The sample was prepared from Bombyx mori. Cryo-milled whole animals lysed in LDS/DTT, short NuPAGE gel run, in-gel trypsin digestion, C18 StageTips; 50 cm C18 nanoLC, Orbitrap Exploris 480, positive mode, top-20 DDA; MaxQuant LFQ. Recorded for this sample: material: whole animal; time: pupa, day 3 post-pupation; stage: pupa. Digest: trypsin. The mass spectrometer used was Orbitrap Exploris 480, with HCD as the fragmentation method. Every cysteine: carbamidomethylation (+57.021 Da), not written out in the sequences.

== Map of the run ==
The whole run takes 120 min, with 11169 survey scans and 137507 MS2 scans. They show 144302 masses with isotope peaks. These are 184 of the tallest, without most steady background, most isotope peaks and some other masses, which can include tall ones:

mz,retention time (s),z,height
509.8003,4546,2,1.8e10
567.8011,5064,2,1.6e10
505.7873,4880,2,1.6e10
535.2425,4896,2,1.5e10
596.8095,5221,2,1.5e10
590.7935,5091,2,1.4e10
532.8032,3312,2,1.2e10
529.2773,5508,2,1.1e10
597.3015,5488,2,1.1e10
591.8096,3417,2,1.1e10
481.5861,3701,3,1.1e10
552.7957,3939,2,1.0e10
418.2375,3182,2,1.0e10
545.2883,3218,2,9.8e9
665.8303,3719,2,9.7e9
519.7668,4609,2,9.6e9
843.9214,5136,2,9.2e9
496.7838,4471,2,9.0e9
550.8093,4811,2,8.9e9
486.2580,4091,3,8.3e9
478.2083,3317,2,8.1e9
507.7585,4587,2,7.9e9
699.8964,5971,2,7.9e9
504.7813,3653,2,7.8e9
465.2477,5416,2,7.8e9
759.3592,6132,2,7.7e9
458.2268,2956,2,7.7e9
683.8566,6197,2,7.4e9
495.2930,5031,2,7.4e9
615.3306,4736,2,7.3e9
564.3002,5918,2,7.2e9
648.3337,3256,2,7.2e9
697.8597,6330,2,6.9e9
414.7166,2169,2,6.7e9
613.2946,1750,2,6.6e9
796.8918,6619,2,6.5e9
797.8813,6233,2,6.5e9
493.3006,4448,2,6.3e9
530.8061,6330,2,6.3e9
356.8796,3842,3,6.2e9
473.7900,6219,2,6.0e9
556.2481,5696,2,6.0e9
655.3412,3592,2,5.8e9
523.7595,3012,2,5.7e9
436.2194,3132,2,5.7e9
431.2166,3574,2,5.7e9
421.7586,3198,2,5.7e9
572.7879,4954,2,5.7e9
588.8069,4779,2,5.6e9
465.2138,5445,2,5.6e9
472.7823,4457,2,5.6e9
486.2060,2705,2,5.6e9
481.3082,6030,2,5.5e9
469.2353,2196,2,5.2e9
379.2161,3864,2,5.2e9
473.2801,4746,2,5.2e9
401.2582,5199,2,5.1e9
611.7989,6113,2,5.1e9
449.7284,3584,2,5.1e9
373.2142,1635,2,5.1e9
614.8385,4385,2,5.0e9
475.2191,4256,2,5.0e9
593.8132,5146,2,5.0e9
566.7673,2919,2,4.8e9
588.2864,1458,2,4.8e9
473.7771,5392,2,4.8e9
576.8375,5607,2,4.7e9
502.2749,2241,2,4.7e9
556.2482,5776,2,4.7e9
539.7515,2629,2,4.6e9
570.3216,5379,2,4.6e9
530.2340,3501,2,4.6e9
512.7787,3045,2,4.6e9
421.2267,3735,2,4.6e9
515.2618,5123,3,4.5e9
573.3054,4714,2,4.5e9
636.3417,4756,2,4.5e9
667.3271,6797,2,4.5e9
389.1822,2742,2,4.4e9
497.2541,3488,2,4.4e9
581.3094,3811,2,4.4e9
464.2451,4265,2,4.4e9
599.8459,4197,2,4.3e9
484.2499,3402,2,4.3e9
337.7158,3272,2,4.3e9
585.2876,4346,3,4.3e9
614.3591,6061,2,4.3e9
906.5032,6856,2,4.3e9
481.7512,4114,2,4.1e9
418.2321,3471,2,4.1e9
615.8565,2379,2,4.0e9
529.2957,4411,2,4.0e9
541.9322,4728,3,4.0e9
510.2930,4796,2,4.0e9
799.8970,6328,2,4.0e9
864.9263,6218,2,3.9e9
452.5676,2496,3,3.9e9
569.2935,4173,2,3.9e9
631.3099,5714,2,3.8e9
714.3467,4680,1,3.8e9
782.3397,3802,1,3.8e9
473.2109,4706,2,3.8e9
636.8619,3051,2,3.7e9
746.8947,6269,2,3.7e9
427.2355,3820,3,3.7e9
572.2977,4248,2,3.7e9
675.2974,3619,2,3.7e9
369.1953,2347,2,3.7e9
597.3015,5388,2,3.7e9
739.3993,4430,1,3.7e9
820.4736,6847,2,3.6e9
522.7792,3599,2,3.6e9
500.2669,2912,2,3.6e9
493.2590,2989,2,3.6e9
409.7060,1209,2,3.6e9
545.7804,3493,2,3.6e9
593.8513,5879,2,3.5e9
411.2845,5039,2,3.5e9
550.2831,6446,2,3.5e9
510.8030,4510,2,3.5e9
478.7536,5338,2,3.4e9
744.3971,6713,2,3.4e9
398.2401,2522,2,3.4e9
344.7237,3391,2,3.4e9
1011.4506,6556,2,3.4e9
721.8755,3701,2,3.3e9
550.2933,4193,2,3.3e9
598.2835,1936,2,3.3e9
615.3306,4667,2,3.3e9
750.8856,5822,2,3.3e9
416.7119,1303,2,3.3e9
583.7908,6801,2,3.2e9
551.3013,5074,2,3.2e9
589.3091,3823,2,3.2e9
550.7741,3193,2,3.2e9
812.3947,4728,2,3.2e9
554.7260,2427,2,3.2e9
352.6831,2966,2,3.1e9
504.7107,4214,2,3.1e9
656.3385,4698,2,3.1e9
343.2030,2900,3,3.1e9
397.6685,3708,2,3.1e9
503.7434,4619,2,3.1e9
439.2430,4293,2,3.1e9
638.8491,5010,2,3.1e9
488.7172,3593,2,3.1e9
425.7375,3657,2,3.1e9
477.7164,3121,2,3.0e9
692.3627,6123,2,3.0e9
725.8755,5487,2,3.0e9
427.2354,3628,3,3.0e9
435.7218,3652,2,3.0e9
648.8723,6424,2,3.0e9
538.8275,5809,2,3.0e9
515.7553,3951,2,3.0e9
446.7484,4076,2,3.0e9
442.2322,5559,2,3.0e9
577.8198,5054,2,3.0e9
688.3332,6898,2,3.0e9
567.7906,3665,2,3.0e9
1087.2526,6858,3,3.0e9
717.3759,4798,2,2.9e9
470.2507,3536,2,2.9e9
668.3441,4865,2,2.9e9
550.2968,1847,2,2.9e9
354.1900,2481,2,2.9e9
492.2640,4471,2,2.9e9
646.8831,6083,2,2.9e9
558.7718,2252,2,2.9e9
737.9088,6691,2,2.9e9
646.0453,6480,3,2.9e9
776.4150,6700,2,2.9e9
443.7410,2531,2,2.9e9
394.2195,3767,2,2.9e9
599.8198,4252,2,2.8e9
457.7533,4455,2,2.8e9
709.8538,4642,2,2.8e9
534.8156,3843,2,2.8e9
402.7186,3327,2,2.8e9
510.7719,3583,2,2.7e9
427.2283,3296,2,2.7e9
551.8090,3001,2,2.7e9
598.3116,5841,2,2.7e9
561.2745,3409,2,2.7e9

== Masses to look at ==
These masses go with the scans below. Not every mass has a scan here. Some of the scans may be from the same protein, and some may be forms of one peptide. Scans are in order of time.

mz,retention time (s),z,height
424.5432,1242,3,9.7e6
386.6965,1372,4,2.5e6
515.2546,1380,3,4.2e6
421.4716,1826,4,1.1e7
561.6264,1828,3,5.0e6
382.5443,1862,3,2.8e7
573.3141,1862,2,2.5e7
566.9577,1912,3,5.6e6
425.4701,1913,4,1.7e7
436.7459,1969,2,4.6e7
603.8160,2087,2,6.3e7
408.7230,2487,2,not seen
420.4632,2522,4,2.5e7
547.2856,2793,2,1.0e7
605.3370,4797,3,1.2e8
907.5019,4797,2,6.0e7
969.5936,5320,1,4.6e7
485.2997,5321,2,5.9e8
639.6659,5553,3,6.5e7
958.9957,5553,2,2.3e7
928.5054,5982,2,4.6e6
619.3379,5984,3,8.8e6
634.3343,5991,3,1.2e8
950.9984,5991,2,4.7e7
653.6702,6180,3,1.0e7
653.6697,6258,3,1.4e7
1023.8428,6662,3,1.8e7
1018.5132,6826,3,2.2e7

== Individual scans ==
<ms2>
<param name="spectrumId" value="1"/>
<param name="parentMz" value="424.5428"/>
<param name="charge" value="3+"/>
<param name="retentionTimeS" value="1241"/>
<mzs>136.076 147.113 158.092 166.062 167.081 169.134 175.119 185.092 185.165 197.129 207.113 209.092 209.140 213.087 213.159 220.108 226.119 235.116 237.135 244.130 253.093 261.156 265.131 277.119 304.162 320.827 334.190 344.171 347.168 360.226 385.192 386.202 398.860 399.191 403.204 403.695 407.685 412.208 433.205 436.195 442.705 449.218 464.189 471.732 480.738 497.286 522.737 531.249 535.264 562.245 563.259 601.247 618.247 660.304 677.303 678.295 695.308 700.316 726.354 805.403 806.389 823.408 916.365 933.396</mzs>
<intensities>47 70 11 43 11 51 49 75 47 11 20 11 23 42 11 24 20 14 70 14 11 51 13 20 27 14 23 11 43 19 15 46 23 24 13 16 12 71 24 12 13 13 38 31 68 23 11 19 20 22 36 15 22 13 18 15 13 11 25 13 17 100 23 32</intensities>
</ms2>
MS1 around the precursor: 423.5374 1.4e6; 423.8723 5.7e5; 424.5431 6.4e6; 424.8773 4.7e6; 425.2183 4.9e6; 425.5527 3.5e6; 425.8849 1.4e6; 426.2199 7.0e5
Identified fragments: 823.408 = y7 | 185.092 = a2 | 412.208 = y7^2+ | 237.135 = internal-VH | 147.113 = y1 | 480.738 = y8^2+ | 261.156 = y2 | 169.134 = internal-PV-28 | 386.202 = y10^3+ | 213.087 = b2 | 464.189 = internal-HPND | 563.259 = b10^2+ | 471.732 = y8-18^2+ | 726.354 = y6 | 334.190 = internal-PVH | 497.286 = y4 | 209.140 = internal-VH-28 | 360.226 = y3 | 677.303 = internal-PNDHVN | 806.389 = y7-17 | 403.695 = y7-17^2+ | 244.130 = y2-17 | 320.827 = y8^3+ | 805.403 = y7-18 | 403.204 = y7-18^2+ | 449.218 = b4 | 253.093 = internal-DH | 197.129 = internal-PV
Candidate peptides:
1. DPVHPNDHVNK	very strong
Source protein: fumarate hydratase (A0A8R2M2L1)

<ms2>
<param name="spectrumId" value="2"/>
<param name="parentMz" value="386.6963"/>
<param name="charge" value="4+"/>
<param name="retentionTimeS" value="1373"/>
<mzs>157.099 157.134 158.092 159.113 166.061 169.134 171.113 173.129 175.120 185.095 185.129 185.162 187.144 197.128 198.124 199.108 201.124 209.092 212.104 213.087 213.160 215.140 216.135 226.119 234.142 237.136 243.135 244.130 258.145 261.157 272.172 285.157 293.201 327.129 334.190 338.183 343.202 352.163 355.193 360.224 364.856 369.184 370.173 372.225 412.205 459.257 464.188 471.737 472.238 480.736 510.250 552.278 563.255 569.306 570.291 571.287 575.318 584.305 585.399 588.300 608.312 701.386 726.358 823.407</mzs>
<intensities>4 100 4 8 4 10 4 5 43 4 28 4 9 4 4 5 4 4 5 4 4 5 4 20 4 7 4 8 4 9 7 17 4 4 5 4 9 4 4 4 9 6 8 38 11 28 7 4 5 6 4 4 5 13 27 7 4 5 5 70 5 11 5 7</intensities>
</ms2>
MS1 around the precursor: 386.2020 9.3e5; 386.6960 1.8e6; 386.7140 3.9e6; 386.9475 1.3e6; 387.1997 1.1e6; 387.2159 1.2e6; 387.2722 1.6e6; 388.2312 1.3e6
Compared with scan 1, this peptide measures about 272.15 Da heavier. Recurring here: that scan's y2, y3, y6, y7, y7^2+ and y8^2+.
Identified fragments: 570.291 = y10-17^2+ | 412.205 = y7^2+ | 261.157 = y2 | 343.202 = y3-17 | 370.173 = b4-18 | 244.130 = y2-17 | 823.407 = y7 | 480.736 = y8^2+ | 726.358 = y6 | 584.305 = b6 | 472.238 = y8-18^2+ isotope | 471.737 = y8-18^2+ | 360.224 = y3
Candidate peptides:
1. GSKDPVHPNDHVNK	strong
Source protein: fumarate hydratase (A0A8R2M2L1)

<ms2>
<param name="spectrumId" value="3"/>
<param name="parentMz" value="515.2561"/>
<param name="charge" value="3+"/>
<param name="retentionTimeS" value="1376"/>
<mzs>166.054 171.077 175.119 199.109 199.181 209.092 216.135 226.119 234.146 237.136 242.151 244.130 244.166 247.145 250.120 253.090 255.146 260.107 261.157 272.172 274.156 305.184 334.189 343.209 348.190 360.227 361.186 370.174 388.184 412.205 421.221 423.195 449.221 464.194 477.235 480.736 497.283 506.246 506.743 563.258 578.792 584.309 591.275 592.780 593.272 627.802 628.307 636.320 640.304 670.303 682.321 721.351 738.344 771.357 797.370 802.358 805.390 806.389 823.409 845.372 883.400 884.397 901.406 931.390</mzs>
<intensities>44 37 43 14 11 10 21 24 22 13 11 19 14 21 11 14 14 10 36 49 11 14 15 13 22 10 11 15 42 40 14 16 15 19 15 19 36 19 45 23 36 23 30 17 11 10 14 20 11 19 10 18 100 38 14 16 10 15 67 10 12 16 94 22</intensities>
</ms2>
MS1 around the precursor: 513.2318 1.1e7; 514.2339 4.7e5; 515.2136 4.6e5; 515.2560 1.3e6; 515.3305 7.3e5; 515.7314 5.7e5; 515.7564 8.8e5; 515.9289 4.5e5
Same neutral mass as scan 2, in a different charge state and at about the same time. The peaks in common include scan 2's b6, y2, y3, y7, y7^2+ and y8^2+.
Identified fragments: 823.409 = y7 | 388.184 = b4 | 412.205 = y7^2+ | 578.792 = y10^2+ | 497.283 = y4 | 261.157 = y2 | 584.309 = b6 | 563.258 = internal-PNDHV | 636.320 = y11^2+ | 480.736 = y8^2+ | 244.130 = y2-17 | 464.194 = internal-HPND | 721.351 = b7 | 592.780 = b11^2+ | 370.174 = b4-18 | 334.189 = internal-PVH | 806.389 = y7-17 | 255.146 = b3-18 | 628.307 = y11-17^2+ isotope | 361.186 = b7^2+ | 627.802 = y11-17^2+ | 360.227 = y3 | 805.390 = y7-18
Candidate peptides:
1. GSKDPVHPNDHVNK	strong
Source protein: fumarate hydratase (A0A8R2M2L1)

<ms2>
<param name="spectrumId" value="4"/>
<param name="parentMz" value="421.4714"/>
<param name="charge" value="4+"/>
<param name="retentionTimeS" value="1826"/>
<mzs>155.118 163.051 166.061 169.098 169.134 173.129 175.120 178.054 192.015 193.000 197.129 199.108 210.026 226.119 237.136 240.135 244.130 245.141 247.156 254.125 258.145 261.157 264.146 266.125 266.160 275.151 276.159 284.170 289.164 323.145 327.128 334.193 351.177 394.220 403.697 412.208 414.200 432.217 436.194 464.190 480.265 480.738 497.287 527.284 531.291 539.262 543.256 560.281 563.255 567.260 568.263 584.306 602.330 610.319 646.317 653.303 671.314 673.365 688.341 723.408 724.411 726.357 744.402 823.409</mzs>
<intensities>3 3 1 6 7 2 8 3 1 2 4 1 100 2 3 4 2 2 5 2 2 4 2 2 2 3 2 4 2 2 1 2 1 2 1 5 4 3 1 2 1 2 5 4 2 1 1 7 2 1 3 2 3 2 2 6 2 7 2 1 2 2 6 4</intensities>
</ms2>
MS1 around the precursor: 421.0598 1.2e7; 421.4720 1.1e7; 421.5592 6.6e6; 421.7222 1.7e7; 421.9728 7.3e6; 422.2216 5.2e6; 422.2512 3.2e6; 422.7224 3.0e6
Relative to scan 2, the neutral mass is about 139.10 Da heavier. Recurring here: scan 2's y2, y6, y7, y7^2+ and y8^2+. Moved by the same mass: that scan's b6 to 723.408 (b7 here).
Identified fragments: 169.134 = a2 | 497.287 = y4 | 412.208 = y7^2+ | 823.409 = y7 | 527.284 = b5 | 261.157 = y2 | 197.129 = b2 | 480.738 = y8^2+ | 244.130 = y2-17 | 264.146 = b5^2+ | 726.357 = y6 | 403.697 = y7-17^2+ | 723.408 = b7
Candidate peptides:
1. [Delta:H(2)C(2)]-LGSKDPVHPNDHVNK	moderate
Source protein: fumarate hydratase (A0A8R2M2L1), if the peptide is right

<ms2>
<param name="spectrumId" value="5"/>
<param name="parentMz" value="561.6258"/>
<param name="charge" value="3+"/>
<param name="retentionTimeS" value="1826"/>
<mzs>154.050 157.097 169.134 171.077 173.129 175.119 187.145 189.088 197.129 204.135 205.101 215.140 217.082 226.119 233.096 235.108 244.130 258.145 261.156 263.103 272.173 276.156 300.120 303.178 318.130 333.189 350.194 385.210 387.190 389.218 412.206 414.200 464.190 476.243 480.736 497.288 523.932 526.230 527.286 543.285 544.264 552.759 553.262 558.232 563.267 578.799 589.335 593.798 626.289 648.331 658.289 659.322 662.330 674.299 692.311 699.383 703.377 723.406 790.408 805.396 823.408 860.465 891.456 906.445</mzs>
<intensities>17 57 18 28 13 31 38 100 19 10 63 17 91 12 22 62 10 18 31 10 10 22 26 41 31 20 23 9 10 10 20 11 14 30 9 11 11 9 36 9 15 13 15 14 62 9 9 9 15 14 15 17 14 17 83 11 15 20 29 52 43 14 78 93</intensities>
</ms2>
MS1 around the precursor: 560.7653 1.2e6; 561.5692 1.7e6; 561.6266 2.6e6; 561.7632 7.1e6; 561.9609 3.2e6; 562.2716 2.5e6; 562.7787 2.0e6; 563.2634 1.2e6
Compared with scan 2, the neutral mass is about 139.10 Da heavier. Recurring here: that scan's y2, y7, y7^2+ and y8^2+. Shifted by that mass: scan 2's b6 to 723.406 (b7 here).
Identified fragments: 805.396 = y7-18 | 823.408 = y7 | 527.286 = b5 | 261.156 = y2 | 412.206 = y7^2+ | 723.406 = b7 | 197.129 = b2 | 169.134 = a2 | 662.330 = b12^2+ | 860.465 = b8 | 497.288 = y4 | 244.130 = y2-17 | 578.799 = y10^2+ | 480.736 = y8^2+ | 593.798 = b11^2+
Candidate peptides:
1. [Delta:H(2)C(2)]-LGSKDPVHPNDHVNK	moderate
Source protein: fumarate hydratase (A0A8R2M2L1), if the peptide is right

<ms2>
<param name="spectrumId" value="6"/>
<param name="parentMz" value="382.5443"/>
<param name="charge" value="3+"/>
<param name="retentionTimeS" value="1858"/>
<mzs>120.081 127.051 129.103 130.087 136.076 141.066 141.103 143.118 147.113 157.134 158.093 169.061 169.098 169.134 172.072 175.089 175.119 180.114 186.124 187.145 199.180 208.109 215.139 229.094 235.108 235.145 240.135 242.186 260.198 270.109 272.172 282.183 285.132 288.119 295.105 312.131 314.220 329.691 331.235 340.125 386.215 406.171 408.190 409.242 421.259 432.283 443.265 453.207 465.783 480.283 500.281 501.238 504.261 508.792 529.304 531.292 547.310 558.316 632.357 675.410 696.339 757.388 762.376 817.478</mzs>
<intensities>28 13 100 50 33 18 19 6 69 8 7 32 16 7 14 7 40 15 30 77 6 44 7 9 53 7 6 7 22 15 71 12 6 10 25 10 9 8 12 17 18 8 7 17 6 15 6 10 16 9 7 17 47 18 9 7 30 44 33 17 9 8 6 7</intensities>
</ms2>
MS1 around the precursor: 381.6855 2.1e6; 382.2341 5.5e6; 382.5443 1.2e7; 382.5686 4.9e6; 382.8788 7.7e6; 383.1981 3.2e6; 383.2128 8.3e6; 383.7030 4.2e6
Identified fragments: 129.103 = y1-18 | 147.113 = y1 | 130.087 = y1-17 | 169.061 = b2-18 | 547.310 = y5 | 260.198 = y2 | 508.792 = y10^2+ | 675.410 = y6 | 340.125 = b4-18 | 432.283 = y4 | 270.109 = internal-DTA-18 | 331.235 = y3 | 288.119 = internal-DTA | 453.207 = b5-18 | 229.094 = internal-GGN | 696.339 = b7-18 | 480.283 = y9^2+ | 529.304 = y5-18 | 329.691 = y6-17^2+ | 500.281 = y10-17^2+ | 242.186 = y2-18
Candidate peptides:
1. EGGNLKDTAIK	very strong
Source protein: fumarate hydratase (A0A8R2M2L1)

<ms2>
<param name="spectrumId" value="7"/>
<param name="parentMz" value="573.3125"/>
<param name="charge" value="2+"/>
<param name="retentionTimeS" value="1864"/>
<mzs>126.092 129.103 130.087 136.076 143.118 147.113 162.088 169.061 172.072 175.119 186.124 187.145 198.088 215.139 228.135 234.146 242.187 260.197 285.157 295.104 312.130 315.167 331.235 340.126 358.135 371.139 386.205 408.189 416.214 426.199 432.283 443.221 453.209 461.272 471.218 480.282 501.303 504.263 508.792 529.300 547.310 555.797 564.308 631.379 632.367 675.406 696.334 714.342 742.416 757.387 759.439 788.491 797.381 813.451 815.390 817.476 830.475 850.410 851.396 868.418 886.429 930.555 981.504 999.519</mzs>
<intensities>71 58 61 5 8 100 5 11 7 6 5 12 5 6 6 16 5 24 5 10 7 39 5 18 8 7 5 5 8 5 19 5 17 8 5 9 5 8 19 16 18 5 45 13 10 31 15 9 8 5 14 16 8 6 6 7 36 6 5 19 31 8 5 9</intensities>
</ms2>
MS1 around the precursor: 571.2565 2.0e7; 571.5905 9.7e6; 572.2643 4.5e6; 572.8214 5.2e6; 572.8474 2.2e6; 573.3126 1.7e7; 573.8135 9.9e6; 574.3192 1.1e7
The same neutral mass as scan 6, in a different charge state and at about the same time. Shared peaks include that scan's y1, y2, y3, y4, y5, y6, y9^2+ and y10^2+.
Identified fragments: 147.113 = y1 | 130.087 = y1-17 | 129.103 = y1-18 | 564.308 = precursor-18^2+ | 675.406 = y6 | 886.429 = b9 | 260.197 = y2 | 432.283 = y4 | 508.792 = y10^2+ | 868.418 = b9-18 | 340.126 = b4-18 | 547.310 = y5 | 453.209 = b5-18 | 788.491 = y7 | 529.300 = y5-18 | 696.334 = b7-18 | 169.061 = b2-18 | 480.282 = y9^2+ | 714.342 = b7 | 999.519 = b10 | 358.135 = b4 | 797.381 = b8-18 | 416.214 = internal-KDTA | 172.072 = internal-GN | 815.390 = b8 | 228.135 = internal-NL | 331.235 = y3 | 285.157 = internal-GNL | 242.187 = y2-18 | 471.218 = b5 | 981.504 = b10-18
Candidate peptides:
1. EGGNLKDTAIK	very strong
Source protein: fumarate hydratase (A0A8R2M2L1)

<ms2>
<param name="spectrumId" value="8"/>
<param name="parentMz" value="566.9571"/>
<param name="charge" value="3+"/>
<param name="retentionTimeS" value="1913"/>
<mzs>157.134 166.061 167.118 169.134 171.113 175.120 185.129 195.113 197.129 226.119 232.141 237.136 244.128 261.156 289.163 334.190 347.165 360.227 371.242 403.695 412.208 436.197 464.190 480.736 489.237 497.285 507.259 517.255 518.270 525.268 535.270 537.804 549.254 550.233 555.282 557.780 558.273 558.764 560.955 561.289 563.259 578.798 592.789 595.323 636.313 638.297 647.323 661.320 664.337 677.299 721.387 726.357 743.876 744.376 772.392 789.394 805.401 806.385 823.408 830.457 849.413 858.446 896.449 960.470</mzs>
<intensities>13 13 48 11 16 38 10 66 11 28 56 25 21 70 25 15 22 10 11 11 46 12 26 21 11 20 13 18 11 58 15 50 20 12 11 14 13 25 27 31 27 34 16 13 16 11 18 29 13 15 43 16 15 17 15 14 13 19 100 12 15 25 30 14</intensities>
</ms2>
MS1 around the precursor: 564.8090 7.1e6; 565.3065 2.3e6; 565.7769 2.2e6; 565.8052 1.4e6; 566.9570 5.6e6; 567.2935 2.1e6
Compared with scan 2, this peptide measures about 155.09 Da heavier. Recurring here: scan 2's y2, y3, y6, y7, y7^2+ and y8^2+.
Identified fragments: 823.408 = y7 | 261.156 = y2 | 195.113 = b2-18 | 525.268 = b5-18 | 412.208 = y7^2+ | 721.387 = b7-18 | 578.798 = y10^2+ | 561.289 = precursor-17^3+ | 661.320 = b12-18^2+ | 560.955 = precursor-18^3+ | 563.259 = internal-PNDHV | 464.190 = internal-HPND | 237.136 = internal-VH | 858.446 = b8-18 | 480.736 = y8^2+ | 244.128 = y2-17 | 497.285 = y4 | 806.385 = y7-17 | 744.376 = y13^2+ isotope | 636.313 = y11^2+ | 592.789 = b11-18^2+ | 726.357 = y6 | 743.876 = y13^2+ | 677.299 = internal-PNDHVN | 334.190 = internal-PVH | 772.392 = y14^2+ | 535.270 = b10-18^2+ | 960.470 = y8 | 805.401 = y7-18 | 169.134 = internal-PV-28 | 197.129 = internal-PV | 403.695 = y7-17^2+ | 360.227 = y3 | 185.129 = a2
Candidate peptides:
1. [Acetyl]-LGSKDPVHPNDHVNK	strong
Source protein: fumarate hydratase (A0A8R2M2L1)

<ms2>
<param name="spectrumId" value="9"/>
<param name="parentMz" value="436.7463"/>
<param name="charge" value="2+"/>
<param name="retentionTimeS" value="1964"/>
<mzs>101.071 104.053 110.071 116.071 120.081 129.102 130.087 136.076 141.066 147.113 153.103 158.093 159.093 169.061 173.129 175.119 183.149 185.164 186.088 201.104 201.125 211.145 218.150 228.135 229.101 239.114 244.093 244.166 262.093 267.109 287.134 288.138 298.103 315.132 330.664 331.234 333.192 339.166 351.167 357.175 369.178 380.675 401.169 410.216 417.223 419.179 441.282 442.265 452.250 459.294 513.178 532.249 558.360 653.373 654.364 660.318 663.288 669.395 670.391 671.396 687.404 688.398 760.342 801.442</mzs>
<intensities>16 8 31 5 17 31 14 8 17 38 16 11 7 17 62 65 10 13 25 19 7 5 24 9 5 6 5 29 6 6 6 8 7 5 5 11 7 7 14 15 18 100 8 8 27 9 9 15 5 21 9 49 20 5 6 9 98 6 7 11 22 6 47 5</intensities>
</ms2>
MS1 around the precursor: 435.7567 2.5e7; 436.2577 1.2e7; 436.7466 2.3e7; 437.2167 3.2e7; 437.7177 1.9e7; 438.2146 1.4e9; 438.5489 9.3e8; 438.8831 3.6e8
Identified fragments: 147.113 = y1 | 129.102 = y1-18 | 186.088 = b2 | 218.150 = y2 | 687.404 = y6 | 459.294 = y4 | 558.360 = y5 | 169.061 = b2-17 | 101.071 = imm(Q) | 442.265 = y4-17 | 357.175 = internal-EVQ | 130.087 = y1-17 | 158.093 = a2 | 331.234 = y3 | 441.282 = y4-18 | 201.125 = y2-17 | 339.166 = internal-EVQ-18 | 298.103 = b3-17 | 287.134 = a3 | 669.395 = y6-18 | 801.442 = y7 | 315.132 = b3
Candidate peptides:
1. ANEVQIAK	very strong
Source protein: fumarate hydratase (A0A8R2M2L1)
Probably mixed in: LPMDNQR (2+), giving 175.119 = y1 | 211.145 = b2 | 417.223 = y3 | 532.249 = y4 | 663.288 = y5 | 760.342 = y6

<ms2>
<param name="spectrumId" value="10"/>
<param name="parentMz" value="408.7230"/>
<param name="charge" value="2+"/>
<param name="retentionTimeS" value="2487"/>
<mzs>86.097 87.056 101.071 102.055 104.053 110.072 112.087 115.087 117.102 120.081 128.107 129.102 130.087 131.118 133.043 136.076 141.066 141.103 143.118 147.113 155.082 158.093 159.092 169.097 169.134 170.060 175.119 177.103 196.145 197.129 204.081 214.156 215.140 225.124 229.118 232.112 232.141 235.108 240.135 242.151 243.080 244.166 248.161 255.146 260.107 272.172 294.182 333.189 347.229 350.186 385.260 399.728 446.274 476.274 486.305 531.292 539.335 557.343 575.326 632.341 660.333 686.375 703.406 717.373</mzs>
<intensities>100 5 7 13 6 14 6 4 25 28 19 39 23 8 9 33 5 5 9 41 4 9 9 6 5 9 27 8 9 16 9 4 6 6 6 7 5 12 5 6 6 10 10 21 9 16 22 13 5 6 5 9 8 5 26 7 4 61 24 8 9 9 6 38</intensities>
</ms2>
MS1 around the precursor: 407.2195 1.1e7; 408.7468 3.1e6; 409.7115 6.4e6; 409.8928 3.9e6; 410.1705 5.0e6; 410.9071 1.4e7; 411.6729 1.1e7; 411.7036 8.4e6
Identified fragments: 86.097 = imm(L/I) | 557.343 = y5 | 717.373 = y6 | 175.119 = y1 | 486.305 = y4 | 255.146 = y2-17 | 272.172 = y2 | 260.107 = b2 | 133.043 = imm(C(cam)) | 158.093 = y1-17 | 232.112 = a2 | 112.087 = imm(R-17) | 350.186 = y6-18^2+ | 385.260 = y3 | 539.335 = y5-18
Candidate peptides:
1. VCATLPR	very strong
Source protein: fumarate hydratase (A0A8R2M2L1)

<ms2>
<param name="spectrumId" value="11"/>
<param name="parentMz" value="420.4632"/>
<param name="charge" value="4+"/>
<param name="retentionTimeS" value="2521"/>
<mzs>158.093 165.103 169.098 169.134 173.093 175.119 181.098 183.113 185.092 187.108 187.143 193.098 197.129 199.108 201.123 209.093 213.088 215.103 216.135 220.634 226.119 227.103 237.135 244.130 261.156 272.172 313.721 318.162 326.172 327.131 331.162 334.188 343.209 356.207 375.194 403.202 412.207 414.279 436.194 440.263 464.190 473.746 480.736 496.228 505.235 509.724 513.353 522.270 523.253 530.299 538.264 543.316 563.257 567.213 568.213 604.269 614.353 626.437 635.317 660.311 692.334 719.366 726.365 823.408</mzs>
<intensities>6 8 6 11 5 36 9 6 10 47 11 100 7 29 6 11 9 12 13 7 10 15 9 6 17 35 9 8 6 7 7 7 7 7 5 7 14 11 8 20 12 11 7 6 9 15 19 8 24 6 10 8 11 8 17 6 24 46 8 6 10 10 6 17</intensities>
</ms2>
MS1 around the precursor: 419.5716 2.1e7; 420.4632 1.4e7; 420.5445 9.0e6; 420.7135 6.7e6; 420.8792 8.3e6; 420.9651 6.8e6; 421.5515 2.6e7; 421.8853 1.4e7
Identified fragments: 523.253 = b5 | 261.156 = y2 | 823.408 = y7 | 412.207 = y7^2+ | 719.366 = b7 | 505.235 = b5-18 | 403.202 = y7-18^2+ | 480.736 = y8^2+ | 244.130 = y2-17 | 660.311 = b12^2+
Candidate peptides:
1. LGSKDPVHPNDHVNK + a sodium ion in place of a proton (+21.982 Da) (site open)	weak
Source protein: fumarate hydratase (A0A8R2M2L1), if the peptide is right

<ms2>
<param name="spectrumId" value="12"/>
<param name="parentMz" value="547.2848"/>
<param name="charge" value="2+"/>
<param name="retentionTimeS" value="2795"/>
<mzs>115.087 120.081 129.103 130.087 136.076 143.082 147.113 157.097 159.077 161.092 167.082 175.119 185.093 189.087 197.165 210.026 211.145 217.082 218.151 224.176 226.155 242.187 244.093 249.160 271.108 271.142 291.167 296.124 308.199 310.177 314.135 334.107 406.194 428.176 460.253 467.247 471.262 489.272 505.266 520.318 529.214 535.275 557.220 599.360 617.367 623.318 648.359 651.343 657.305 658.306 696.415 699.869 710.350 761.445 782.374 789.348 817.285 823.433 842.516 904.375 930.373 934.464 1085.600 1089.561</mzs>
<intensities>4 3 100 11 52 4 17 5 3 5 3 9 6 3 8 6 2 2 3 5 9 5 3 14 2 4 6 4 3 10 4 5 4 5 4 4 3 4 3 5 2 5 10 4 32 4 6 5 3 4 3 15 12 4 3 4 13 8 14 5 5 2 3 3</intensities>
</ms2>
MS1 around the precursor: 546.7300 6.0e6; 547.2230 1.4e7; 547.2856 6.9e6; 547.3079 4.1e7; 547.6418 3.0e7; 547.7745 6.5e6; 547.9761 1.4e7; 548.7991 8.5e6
Identified fragments: 136.076 = imm(Y) | 710.350 = y6 | 175.119 = y1 | 823.433 = y7 | 143.082 = b2 | 115.087 = a2 | 271.142 = b3 | 467.247 = y8-18^2+ | 623.318 = y5 | 460.253 = y4 | 471.262 = b5 | 934.464 = y8-17
Candidate peptides:
1. AAQLSYGVER	strong
Source protein: fumarate hydratase (A0A8R2M2L1)

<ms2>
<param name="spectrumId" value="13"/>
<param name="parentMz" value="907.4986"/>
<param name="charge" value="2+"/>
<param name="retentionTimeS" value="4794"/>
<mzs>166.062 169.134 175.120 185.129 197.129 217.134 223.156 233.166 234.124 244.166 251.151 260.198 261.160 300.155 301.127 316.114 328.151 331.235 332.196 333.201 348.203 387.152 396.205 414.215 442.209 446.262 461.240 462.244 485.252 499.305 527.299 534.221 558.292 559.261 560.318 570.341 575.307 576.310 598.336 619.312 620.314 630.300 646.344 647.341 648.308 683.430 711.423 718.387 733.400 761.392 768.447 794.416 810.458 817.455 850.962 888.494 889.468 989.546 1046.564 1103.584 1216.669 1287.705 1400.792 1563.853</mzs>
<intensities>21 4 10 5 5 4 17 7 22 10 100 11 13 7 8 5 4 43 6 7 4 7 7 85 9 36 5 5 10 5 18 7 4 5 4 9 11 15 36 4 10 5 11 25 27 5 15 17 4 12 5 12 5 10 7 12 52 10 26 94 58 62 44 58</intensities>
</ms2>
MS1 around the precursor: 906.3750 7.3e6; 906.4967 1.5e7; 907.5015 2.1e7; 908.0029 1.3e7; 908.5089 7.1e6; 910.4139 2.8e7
Identified fragments: 251.151 = b2 | 1103.584 = y12 | 414.215 = b3 | 1287.705 = y14 | 1563.853 = y16 | 1216.669 = y13 | 1400.792 = y15 | 598.336 = b5 | 1046.564 = y11 | 527.299 = b4 | 223.156 = a2 | 718.387 = y7 | 711.423 = b6 | 888.494 = y9 | 485.252 = internal-HYLA | 175.120 = y1 | 817.455 = y8 | 989.546 = y10 | 570.341 = a5 | 396.205 = b3-18 | 850.962 = y17^2+ | 499.305 = a4 | 683.430 = a6 | 768.447 = b7 | 185.129 = internal-LA | 560.318 = y5
Candidate peptides:
1. LHYLALGGTAVGTGLNTR	very strong
Source protein: fumarate hydratase (A0A8R2M2L1)

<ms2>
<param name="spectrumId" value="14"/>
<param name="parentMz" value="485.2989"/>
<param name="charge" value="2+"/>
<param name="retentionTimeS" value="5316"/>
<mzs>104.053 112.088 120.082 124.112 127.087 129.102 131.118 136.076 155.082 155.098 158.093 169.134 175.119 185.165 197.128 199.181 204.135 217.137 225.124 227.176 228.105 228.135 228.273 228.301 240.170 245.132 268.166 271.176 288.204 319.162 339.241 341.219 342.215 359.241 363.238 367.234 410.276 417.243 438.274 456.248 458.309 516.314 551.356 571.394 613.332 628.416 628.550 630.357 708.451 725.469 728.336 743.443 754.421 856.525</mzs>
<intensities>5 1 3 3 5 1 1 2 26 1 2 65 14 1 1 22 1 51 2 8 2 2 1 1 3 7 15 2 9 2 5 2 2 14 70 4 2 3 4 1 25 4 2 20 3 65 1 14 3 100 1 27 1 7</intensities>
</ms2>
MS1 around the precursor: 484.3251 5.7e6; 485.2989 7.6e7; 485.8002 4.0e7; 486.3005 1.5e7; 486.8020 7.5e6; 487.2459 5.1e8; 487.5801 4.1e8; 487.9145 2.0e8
Identified fragments: 725.469 = y7 | 363.238 = y7^2+ | 628.416 = y6 | 217.137 = a2 | 155.082 = internal-PG | 458.309 = y4 | 571.394 = y5 | 268.166 = internal-PGL | 359.241 = y3 | 175.119 = y1 | 288.204 = y2 | 245.132 = b2 | 127.087 = internal-PG-28 | 104.053 = imm(M) | 438.274 = internal-PGLVA | 367.234 = internal-PGLV | 158.093 = y1-17 | 342.215 = y3-17 | 341.219 = internal-GLVA | 271.176 = y2-17 | 551.356 = internal-PGLVAL | 112.088 = imm(R-17)
Candidate peptides:
1. LMPGLVALR	very strong
Source protein: fumarate hydratase (A0A8R2M2L1)

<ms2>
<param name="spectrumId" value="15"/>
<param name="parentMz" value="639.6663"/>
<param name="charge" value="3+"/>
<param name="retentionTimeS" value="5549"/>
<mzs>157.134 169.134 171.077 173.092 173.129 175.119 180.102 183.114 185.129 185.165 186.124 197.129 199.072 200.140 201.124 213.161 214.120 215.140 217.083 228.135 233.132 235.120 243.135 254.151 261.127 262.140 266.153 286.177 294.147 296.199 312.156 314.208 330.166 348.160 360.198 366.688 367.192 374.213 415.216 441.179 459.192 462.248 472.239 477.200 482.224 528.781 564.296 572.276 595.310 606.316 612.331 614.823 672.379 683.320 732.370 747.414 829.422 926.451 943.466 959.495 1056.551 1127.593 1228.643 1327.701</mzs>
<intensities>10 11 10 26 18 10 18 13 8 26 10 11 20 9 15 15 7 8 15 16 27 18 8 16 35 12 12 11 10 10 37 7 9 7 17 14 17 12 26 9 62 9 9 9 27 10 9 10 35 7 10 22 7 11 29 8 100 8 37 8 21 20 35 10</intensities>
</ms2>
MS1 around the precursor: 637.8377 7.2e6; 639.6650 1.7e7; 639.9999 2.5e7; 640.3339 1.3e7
Identified fragments: 829.422 = y7 | 459.192 = b4-18 | 312.156 = b3-18 | 943.466 = y8 | 261.127 = internal-LM[Oxidation] | 1228.643 = y11 | 595.310 = y5 | 732.370 = y6 | 233.132 = internal-LM[Oxidation]-28 | 482.224 = y4 | 415.216 = y7^2+ | 185.165 = internal-LV-28 | 173.092 = internal-TA | 614.823 = y11^2+ | 1056.551 = y9 | 1127.593 = y10 | 199.072 = b2-18 | 173.129 = internal-SL-28 | 235.120 = internal-PH | 360.198 = internal-M[Oxidation]LV | 228.135 = internal-LN | 201.124 = internal-SL | 217.083 = b2 | 213.161 = internal-LV | 366.688 = y6^2+ | 183.114 = internal-SL-18 | 262.140 = y2 | 374.213 = internal-LM[Oxidation]L | 286.177 = internal-TAL | 683.320 = internal-PHIGYD | 528.781 = y9^2+ | 1327.701 = y12 | 296.199 = internal-LVT-18 | 157.134 = internal-AL-28 | 572.276 = b5-18 | 330.166 = b3 | 477.200 = b4 | 564.296 = y10^2+ | 200.140 = internal-LN-28 | 472.239 = y8^2+ | 462.248 = internal-LNPH | 185.129 = internal-AL | 926.451 = y8-17 | 314.208 = internal-LVT | 348.160 = internal-SLM[Oxidation] | 606.316 = y11-17^2+
Candidate peptides:
1. ESLM[Oxidation]LVTALNPHIGYDK	very strong
Source protein: fumarate hydratase (A0A8R2M2L1)

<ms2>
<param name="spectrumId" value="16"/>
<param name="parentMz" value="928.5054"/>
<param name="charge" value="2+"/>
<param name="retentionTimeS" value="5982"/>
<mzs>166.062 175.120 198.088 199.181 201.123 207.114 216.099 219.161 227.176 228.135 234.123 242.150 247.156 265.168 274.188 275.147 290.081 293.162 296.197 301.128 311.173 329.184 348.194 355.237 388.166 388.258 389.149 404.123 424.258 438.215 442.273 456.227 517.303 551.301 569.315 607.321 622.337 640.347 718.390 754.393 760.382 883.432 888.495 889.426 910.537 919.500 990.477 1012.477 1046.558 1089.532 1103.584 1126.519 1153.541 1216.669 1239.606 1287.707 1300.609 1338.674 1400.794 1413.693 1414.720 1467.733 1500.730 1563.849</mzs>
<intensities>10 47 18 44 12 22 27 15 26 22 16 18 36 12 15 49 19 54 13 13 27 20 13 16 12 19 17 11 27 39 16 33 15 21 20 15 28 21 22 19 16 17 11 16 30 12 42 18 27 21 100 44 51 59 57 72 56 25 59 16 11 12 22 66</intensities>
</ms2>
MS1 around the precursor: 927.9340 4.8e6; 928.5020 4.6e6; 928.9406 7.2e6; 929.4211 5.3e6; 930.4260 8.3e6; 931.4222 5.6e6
Identified fragments: 1103.584 = y12 | 1287.707 = y14 | 1563.849 = y16 | 1216.669 = y13 | 1400.794 = y15 | 293.162 = b2 | 275.147 = b2-18 | 175.120 = y1 | 438.215 = b3-18 | 456.227 = b3 | 622.337 = b5-18 | 1046.558 = y11 | 216.099 = internal-NT | 311.173 = internal-LNT-18 | 228.135 = internal-LN | 718.390 = y7 | 551.301 = b4-18 | 640.347 = b5 | 569.315 = b4 | 329.184 = internal-LNT | 198.088 = internal-NT-18 | 242.150 = internal-ALG | 355.237 = internal-LALG | 348.194 = internal-YLA | 301.128 = internal-HY | 919.500 = precursor-18^2+ | 265.168 = a2 | 888.495 = y9
Candidate peptides:
1. [Acetyl]-LHYLALGGTAVGTGLNTR	weak
Source protein: fumarate hydratase (A0A8R2M2L1), if the peptide is right

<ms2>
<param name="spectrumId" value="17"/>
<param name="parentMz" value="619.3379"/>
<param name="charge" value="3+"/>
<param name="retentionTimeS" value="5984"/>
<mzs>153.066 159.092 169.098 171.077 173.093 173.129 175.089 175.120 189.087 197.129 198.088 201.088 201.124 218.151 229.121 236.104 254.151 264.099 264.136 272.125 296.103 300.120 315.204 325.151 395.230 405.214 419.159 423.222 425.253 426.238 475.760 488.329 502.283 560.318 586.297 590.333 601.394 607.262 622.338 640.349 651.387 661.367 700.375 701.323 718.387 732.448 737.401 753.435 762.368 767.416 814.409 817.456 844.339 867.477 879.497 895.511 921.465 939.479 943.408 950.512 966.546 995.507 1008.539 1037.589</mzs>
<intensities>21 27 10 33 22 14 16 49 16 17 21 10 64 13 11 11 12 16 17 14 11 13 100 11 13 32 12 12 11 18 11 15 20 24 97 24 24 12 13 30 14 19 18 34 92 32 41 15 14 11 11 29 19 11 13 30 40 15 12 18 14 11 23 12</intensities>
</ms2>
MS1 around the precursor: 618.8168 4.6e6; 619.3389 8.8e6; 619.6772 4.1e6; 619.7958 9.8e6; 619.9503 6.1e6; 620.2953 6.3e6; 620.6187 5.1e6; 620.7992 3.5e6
Identified fragments: 718.387 = y7 | 175.120 = y1 | 640.349 = b5 | 817.456 = y8 | 560.318 = y5 | 661.367 = y6 | 950.512 = b9-18 | 700.375 = y7-18 | 753.435 = b6 | 622.338 = b5-18 | 867.477 = b8 | 475.760 = b9-18^2+
Candidate peptides:
1. [Acetyl]-LHYLALGGTAVGTGLNTR	very weak
Source protein: fumarate hydratase (A0A8R2M2L1), if the peptide is right

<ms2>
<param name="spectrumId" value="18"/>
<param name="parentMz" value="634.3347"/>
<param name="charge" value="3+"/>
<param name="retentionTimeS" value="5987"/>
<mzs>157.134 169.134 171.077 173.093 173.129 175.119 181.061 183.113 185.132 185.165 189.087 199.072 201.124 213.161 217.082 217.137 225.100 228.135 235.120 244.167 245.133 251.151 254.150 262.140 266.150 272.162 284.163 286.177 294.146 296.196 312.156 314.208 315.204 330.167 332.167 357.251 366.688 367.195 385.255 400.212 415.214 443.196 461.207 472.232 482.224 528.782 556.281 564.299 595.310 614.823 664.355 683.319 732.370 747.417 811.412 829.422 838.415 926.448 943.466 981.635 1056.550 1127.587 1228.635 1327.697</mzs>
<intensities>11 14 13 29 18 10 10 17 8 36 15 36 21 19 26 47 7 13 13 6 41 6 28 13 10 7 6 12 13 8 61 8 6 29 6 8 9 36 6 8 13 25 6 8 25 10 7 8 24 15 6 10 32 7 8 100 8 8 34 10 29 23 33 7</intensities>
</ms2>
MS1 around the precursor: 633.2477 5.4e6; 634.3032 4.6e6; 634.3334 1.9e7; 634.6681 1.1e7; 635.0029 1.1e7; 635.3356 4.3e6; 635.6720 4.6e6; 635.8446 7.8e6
Against scan 15, this peptide measures about 15.99 Da lighter. Shared peaks include scan 15's y8^2+, y9, y9^2+, y10, y10^2+, y11, y11^2+ and y12. Shifted by that mass: scan 15's b4 to 461.207.
Identified fragments: 829.422 = y7 | 312.156 = b3-18 | 217.137 = internal-LM-28 | 245.133 = internal-LM | 185.165 = internal-LV-28 | 199.072 = b2-18 | 943.466 = y8 | 1228.635 = y11 | 732.370 = y6 | 1056.550 = y9 | 173.093 = internal-TA | 330.167 = b3 | 254.150 = internal-VTA-18 | 217.082 = b2 | 443.196 = b4-18 | 482.224 = y4 | 595.310 = y5 | 1127.587 = y10 | 201.124 = internal-SL | 213.161 = internal-LV | 173.129 = internal-SL-28 | 183.113 = internal-SL-18 | 189.087 = a2 | 614.823 = y11^2+ | 415.214 = y7^2+ | 228.135 = internal-LN | 235.120 = internal-PH | 262.140 = y2 | 286.177 = internal-TAL | 528.782 = y9^2+ | 683.319 = internal-PHIGYD | 366.688 = y6^2+ | 472.232 = y8^2+ | 811.412 = y7-18 | 314.208 = internal-LVT | 564.299 = y10^2+ | 296.196 = internal-LVT-18 | 1327.697 = y12 | 556.281 = b5-18 | 272.162 = internal-VTA | 251.151 = internal-HI | 461.207 = b4 | 332.167 = internal-SLM | 664.355 = y12^2+
Candidate peptides:
1. ESLMLVTALNPHIGYDK	very strong
Source protein: fumarate hydratase (A0A8R2M2L1)

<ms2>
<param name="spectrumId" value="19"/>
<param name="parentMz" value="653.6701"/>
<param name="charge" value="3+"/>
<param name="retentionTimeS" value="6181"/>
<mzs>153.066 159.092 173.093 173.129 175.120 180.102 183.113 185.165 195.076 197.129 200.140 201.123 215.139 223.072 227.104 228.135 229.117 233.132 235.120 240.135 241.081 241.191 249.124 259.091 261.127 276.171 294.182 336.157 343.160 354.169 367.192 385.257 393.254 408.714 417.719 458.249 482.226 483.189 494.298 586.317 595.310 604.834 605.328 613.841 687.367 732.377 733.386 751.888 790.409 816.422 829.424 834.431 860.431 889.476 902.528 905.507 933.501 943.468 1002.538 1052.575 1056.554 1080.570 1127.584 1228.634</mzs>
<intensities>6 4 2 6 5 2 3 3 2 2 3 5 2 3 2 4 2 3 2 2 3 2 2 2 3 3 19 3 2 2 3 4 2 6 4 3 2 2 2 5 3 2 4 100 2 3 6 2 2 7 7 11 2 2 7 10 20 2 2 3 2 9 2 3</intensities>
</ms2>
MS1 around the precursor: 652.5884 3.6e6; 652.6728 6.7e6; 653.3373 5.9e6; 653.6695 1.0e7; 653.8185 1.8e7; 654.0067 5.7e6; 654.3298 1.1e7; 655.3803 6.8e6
Identified fragments: 829.424 = y7 | 1228.634 = y11 | 241.081 = b2-18 | 732.377 = y6 | 595.310 = y5 | 482.226 = y4 | 354.169 = b3-18 | 943.468 = y8 | 259.091 = b2 | 1127.584 = y10 | 1056.554 = y9
Candidate peptides:
1. [Acetyl]-ESLM[Oxidation]LVTALNPHIGYDK	very weak
Source protein: fumarate hydratase (A0A8R2M2L1), if the peptide is right

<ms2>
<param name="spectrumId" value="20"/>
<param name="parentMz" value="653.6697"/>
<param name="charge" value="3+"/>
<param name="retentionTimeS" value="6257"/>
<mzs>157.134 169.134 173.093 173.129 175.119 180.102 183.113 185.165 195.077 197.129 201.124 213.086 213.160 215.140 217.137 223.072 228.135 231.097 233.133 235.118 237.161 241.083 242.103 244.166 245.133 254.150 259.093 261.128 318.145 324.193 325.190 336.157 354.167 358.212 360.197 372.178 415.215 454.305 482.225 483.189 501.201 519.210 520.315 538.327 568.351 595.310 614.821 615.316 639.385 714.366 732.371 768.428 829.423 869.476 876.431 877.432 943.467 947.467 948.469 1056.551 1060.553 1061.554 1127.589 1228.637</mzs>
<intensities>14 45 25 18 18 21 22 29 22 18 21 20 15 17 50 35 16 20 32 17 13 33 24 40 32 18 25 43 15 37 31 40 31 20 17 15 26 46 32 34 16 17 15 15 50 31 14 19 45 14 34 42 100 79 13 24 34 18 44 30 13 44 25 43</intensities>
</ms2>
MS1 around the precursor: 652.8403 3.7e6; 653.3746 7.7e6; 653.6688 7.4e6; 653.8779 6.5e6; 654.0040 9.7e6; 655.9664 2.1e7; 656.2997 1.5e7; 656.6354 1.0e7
Against scan 15, this peptide measures about 42.01 Da heavier. Recurring here: that scan's y6, y7, y7^2+, y8, y9, y10, y11 and y11^2+. Moved by the same mass: that scan's b2 to 259.093, b3 to 372.178, b4 to 519.210.
Identified fragments: 829.423 = y7 | 1228.637 = y11 | 732.371 = y6 | 943.467 = y8 | 241.083 = b2-18 | 482.225 = y4 | 325.190 = internal-LNP | 354.167 = b3-18 | 595.310 = y5 | 1056.551 = y9 | 415.215 = y7^2+ | 1127.589 = y10 | 259.093 = b2 | 231.097 = a2 | 519.210 = b4 | 360.197 = internal-M[Oxidation]LV | 501.201 = b4-18 | 372.178 = b3 | 614.821 = y11^2+ | 714.366 = y6-18
Candidate peptides:
1. [Acetyl]-ESLM[Oxidation]LVTALNPHIGYDK	moderate
Source protein: fumarate hydratase (A0A8R2M2L1), if the peptide is right

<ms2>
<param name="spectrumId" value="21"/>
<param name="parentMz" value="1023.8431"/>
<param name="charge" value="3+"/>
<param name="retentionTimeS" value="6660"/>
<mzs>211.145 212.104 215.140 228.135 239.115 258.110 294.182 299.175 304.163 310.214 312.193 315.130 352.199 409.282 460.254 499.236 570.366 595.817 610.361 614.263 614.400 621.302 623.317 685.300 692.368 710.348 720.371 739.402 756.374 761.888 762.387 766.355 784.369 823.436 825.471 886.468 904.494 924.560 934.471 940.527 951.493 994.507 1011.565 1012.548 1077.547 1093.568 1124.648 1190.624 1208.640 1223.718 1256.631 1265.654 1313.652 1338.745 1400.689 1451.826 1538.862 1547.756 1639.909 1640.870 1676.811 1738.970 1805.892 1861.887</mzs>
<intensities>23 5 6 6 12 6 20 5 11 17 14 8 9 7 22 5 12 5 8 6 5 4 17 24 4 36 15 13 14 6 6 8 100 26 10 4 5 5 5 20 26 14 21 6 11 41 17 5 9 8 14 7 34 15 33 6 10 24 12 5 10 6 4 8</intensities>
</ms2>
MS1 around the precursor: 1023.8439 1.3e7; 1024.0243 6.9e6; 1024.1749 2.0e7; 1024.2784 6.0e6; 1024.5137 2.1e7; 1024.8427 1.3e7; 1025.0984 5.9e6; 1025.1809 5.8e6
Against scan 12, this peptide measures about 1975.95 Da heavier. Shared peaks include scan 12's y4, y5, y6 and y7.
Identified fragments: 784.369 = b7 | 1093.568 = y10 | 710.348 = y6 | 1313.652 = y12 | 1400.689 = y13 | 823.436 = y7 | 951.493 = y8 | 685.300 = b6 | 1547.756 = y14 | 211.145 = internal-PL | 460.254 = y4 | 294.182 = internal-PLT-18 | 623.317 = y5 | 310.214 = internal-VPL | 720.371 = b7-64 | 1256.631 = y11 | 312.193 = internal-PLT | 994.507 = b9 | 756.374 = a7 | 239.115 = b2 | 304.163 = y2 | 1077.547 = b10-18 | 1676.811 = y15 | 352.199 = b3 | 1208.640 = b11 | 1861.887 = y17 | 315.130 = internal-GQE | 610.361 = internal-PLTLGQ | 766.355 = b7-18 | 1265.654 = b12 | 215.140 = internal-LT | 258.110 = internal-QE | 614.263 = b5 | 762.387 = b14^2+ isotope | 761.888 = b14^2+ | 934.471 = y8-17 | 499.236 = b4 | 299.175 = internal-LGQ | 1190.624 = b11-18 | 595.817 = b11-18^2+ | 621.302 = b6-64
Candidate peptides:
1. THLM[Oxidation]DAVPLTLGQEFSGYAAQLSYGVER	very strong
Source protein: fumarate hydratase (A0A8R2M2L1)

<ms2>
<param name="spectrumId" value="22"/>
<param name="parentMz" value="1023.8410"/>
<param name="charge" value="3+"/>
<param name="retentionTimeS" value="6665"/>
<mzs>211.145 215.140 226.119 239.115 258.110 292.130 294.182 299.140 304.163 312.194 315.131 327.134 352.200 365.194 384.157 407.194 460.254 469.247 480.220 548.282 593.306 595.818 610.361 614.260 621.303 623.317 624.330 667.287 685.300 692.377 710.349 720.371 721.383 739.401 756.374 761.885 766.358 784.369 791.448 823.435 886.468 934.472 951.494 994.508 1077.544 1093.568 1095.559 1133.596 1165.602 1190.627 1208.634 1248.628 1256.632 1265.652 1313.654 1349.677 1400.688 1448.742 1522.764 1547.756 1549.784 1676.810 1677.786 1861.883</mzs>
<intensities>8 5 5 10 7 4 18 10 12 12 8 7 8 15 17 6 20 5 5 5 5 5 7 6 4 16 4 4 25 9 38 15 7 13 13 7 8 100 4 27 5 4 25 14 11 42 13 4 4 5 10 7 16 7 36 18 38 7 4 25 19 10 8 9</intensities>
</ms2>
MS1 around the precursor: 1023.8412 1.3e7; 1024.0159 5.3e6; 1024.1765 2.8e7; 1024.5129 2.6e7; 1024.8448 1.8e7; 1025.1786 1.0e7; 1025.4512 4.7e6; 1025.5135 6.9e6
The same precursor as scan 21 and at about the same time. Shared peaks include that scan's y8, y10, y11, y12, y13, y14, y15 and y17.
Identified fragments: 784.369 = b7 | 1093.568 = y10 | 710.349 = y6 | 1400.688 = y13 | 1313.654 = y12 | 823.435 = y7 | 685.300 = b6 | 1547.756 = y14 | 951.494 = y8 | 460.254 = y4 | 294.182 = internal-PLT-18 | 623.317 = y5 | 1256.632 = y11 | 720.371 = b7-64 | 994.508 = b9 | 1095.559 = b10 | 756.374 = a7 | 312.194 = internal-PLT | 304.163 = y2 | 1077.544 = b10-18 | 239.115 = b2 | 1208.634 = b11 | 1676.810 = y15 | 1861.883 = y17 | 352.200 = b3 | 315.131 = internal-GQE | 211.145 = internal-PL | 766.358 = b7-18 | 610.361 = internal-PLTLGQ | 761.885 = b14^2+ | 1265.652 = b12 | 258.110 = internal-QE | 614.260 = b5 | 407.194 = internal-SYGV | 215.140 = internal-LT | 1190.627 = b11-18 | 595.818 = b11-18^2+ | 548.282 = b10^2+ | 621.303 = b6-64 | 934.472 = y8-17 | 292.130 = internal-FSG | 667.287 = b6-18 | 624.330 = b12-18^2+ | 1522.764 = b14
Candidate peptides:
1. THLM[Oxidation]DAVPLTLGQEFSGYAAQLSYGVER	very strong
Source protein: fumarate hydratase (A0A8R2M2L1)

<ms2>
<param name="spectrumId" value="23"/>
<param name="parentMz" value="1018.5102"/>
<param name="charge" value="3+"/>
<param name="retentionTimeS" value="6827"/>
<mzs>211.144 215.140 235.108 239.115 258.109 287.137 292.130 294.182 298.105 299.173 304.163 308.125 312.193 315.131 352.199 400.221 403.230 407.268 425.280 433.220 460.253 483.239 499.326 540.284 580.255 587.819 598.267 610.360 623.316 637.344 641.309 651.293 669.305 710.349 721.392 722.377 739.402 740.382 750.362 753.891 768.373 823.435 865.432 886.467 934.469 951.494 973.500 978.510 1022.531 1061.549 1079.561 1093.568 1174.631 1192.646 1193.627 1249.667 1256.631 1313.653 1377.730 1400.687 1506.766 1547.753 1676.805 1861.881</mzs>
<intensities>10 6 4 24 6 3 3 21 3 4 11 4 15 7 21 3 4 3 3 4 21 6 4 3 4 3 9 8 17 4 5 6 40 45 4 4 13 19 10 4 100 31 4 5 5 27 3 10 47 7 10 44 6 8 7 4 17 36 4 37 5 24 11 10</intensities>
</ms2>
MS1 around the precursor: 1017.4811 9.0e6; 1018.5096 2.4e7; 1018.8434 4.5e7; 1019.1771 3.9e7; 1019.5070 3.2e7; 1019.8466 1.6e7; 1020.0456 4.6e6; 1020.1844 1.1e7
Relative to scan 22, the neutral mass is about 15.99 Da lighter. The peaks in common include scan 22's y8, y10, y11, y12, y13, y14, y15 and y17. Moved by the same mass: scan 22's b5 to 598.267, b6 to 669.305, b7 to 768.373, b9 to 978.510, b10 to 1079.561.
Identified fragments: 768.373 = b7 | 1022.531 = y9 | 710.349 = y6 | 1093.568 = y10 | 669.305 = b6 | 1400.687 = y13 | 1313.653 = y12 | 823.435 = y7 | 951.494 = y8 | 1547.753 = y14 | 239.115 = b2 | 294.182 = internal-PLT-18 | 352.199 = b3 | 460.253 = y4 | 740.382 = a7 | 623.316 = y5 | 1256.631 = y11 | 312.193 = internal-PLT | 304.163 = y2 | 1676.805 = y15 | 978.510 = b9 | 1861.881 = y17 | 1079.561 = b10 | 750.362 = b7-18 | 211.144 = internal-PL | 598.267 = b5 | 610.360 = internal-PLTLGQ | 1192.646 = b11 | 1061.549 = b10-18 | 315.131 = internal-GQE | 1174.631 = b11-18 | 215.140 = internal-LT | 258.109 = internal-QE | 651.293 = b6-18 | 483.239 = b4 | 1506.766 = b14 | 641.309 = a6 | 934.469 = y8-17 | 299.173 = internal-LGQ | 1249.667 = b12 | 753.891 = b14^2+ | 308.125 = internal-SGY | 403.230 = y3 | 1377.730 = b13 | 580.255 = b5-18 | 235.108 = internal-FS | 433.220 = b8^2+ | 865.432 = b8 | 292.130 = internal-FSG | 400.221 = internal-TLGQ | 287.137 = y2-17 | 540.284 = b10^2+ | 425.280 = internal-PLTL | 587.819 = b11-18^2+
Candidate peptides:
1. THLMDAVPLTLGQEFSGYAAQLSYGVER	very strong
Source protein: fumarate hydratase (A0A8R2M2L1)

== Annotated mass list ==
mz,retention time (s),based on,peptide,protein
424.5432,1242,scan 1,DPVHPNDHVNK,fumarate hydratase (A0A8R2M2L1)
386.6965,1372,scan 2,GSKDPVHPNDHVNK,fumarate hydratase (A0A8R2M2L1)
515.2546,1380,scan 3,GSKDPVHPNDHVNK,fumarate hydratase (A0A8R2M2L1)
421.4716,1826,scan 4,[Delta:H(2)C(2)]-LGSKDPVHPNDHVNK (uncertain),"fumarate hydratase (A0A8R2M2L1), if the peptide is right"
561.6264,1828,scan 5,[Delta:H(2)C(2)]-LGSKDPVHPNDHVNK (uncertain),"fumarate hydratase (A0A8R2M2L1), if the peptide is right"
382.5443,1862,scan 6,EGGNLKDTAIK,fumarate hydratase (A0A8R2M2L1)
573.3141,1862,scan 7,EGGNLKDTAIK,fumarate hydratase (A0A8R2M2L1)
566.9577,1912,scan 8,[Acetyl]-LGSKDPVHPNDHVNK,fumarate hydratase (A0A8R2M2L1)
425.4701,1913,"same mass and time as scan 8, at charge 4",[Acetyl]-LGSKDPVHPNDHVNK,fumarate hydratase (A0A8R2M2L1)
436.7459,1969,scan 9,ANEVQIAK,fumarate hydratase (A0A8R2M2L1)
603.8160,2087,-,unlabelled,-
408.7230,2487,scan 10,VCATLPR,fumarate hydratase (A0A8R2M2L1)
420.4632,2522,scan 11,"LGSKDPVHPNDHVNK, carrying a sodium ion in place of a proton (+21.982 Da) at an undetermined site (only a guess)","fumarate hydratase (A0A8R2M2L1), if the peptide is right"
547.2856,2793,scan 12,AAQLSYGVER,fumarate hydratase (A0A8R2M2L1)
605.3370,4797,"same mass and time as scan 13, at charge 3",LHYLALGGTAVGTGLNTR,fumarate hydratase (A0A8R2M2L1)
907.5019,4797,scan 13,LHYLALGGTAVGTGLNTR,fumarate hydratase (A0A8R2M2L1)
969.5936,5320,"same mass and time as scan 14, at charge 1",LMPGLVALR,fumarate hydratase (A0A8R2M2L1)
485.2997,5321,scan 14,LMPGLVALR,fumarate hydratase (A0A8R2M2L1)
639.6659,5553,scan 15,ESLM[Oxidation]LVTALNPHIGYDK,fumarate hydratase (A0A8R2M2L1)
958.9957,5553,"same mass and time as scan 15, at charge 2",ESLM[Oxidation]LVTALNPHIGYDK,fumarate hydratase (A0A8R2M2L1)
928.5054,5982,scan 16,[Acetyl]-LHYLALGGTAVGTGLNTR (only a guess),"fumarate hydratase (A0A8R2M2L1), if the peptide is right"
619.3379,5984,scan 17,[Acetyl]-LHYLALGGTAVGTGLNTR (only a guess),"fumarate hydratase (A0A8R2M2L1), if the peptide is right"
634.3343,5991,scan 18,ESLMLVTALNPHIGYDK,fumarate hydratase (A0A8R2M2L1)
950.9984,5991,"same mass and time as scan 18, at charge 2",ESLMLVTALNPHIGYDK,fumarate hydratase (A0A8R2M2L1)
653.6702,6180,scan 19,[Acetyl]-ESLM[Oxidation]LVTALNPHIGYDK (only a guess),"fumarate hydratase (A0A8R2M2L1), if the peptide is right"
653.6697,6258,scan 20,[Acetyl]-ESLM[Oxidation]LVTALNPHIGYDK (uncertain),"fumarate hydratase (A0A8R2M2L1), if the peptide is right"
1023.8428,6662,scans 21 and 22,THLM[Oxidation]DAVPLTLGQEFSGYAAQLSYGVER,fumarate hydratase (A0A8R2M2L1)
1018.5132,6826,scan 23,THLMDAVPLTLGQEFSGYAAQLSYGVER,fumarate hydratase (A0A8R2M2L1)

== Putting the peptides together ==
- Scans 1, 2, 3, 6, 7, 8, 9, 10, 12, 13, 14, 15, 18, 21, 22 and 23: 11 peptides of fumarate hydratase (A0A8R2M2L1). These scans cover residues 137-151, 175-183, 202-254, 408-415, 419-435 and 446-456 of its 478 residues. Scans 4, 5, 11, 16, 17, 19 and 20 may belong here too.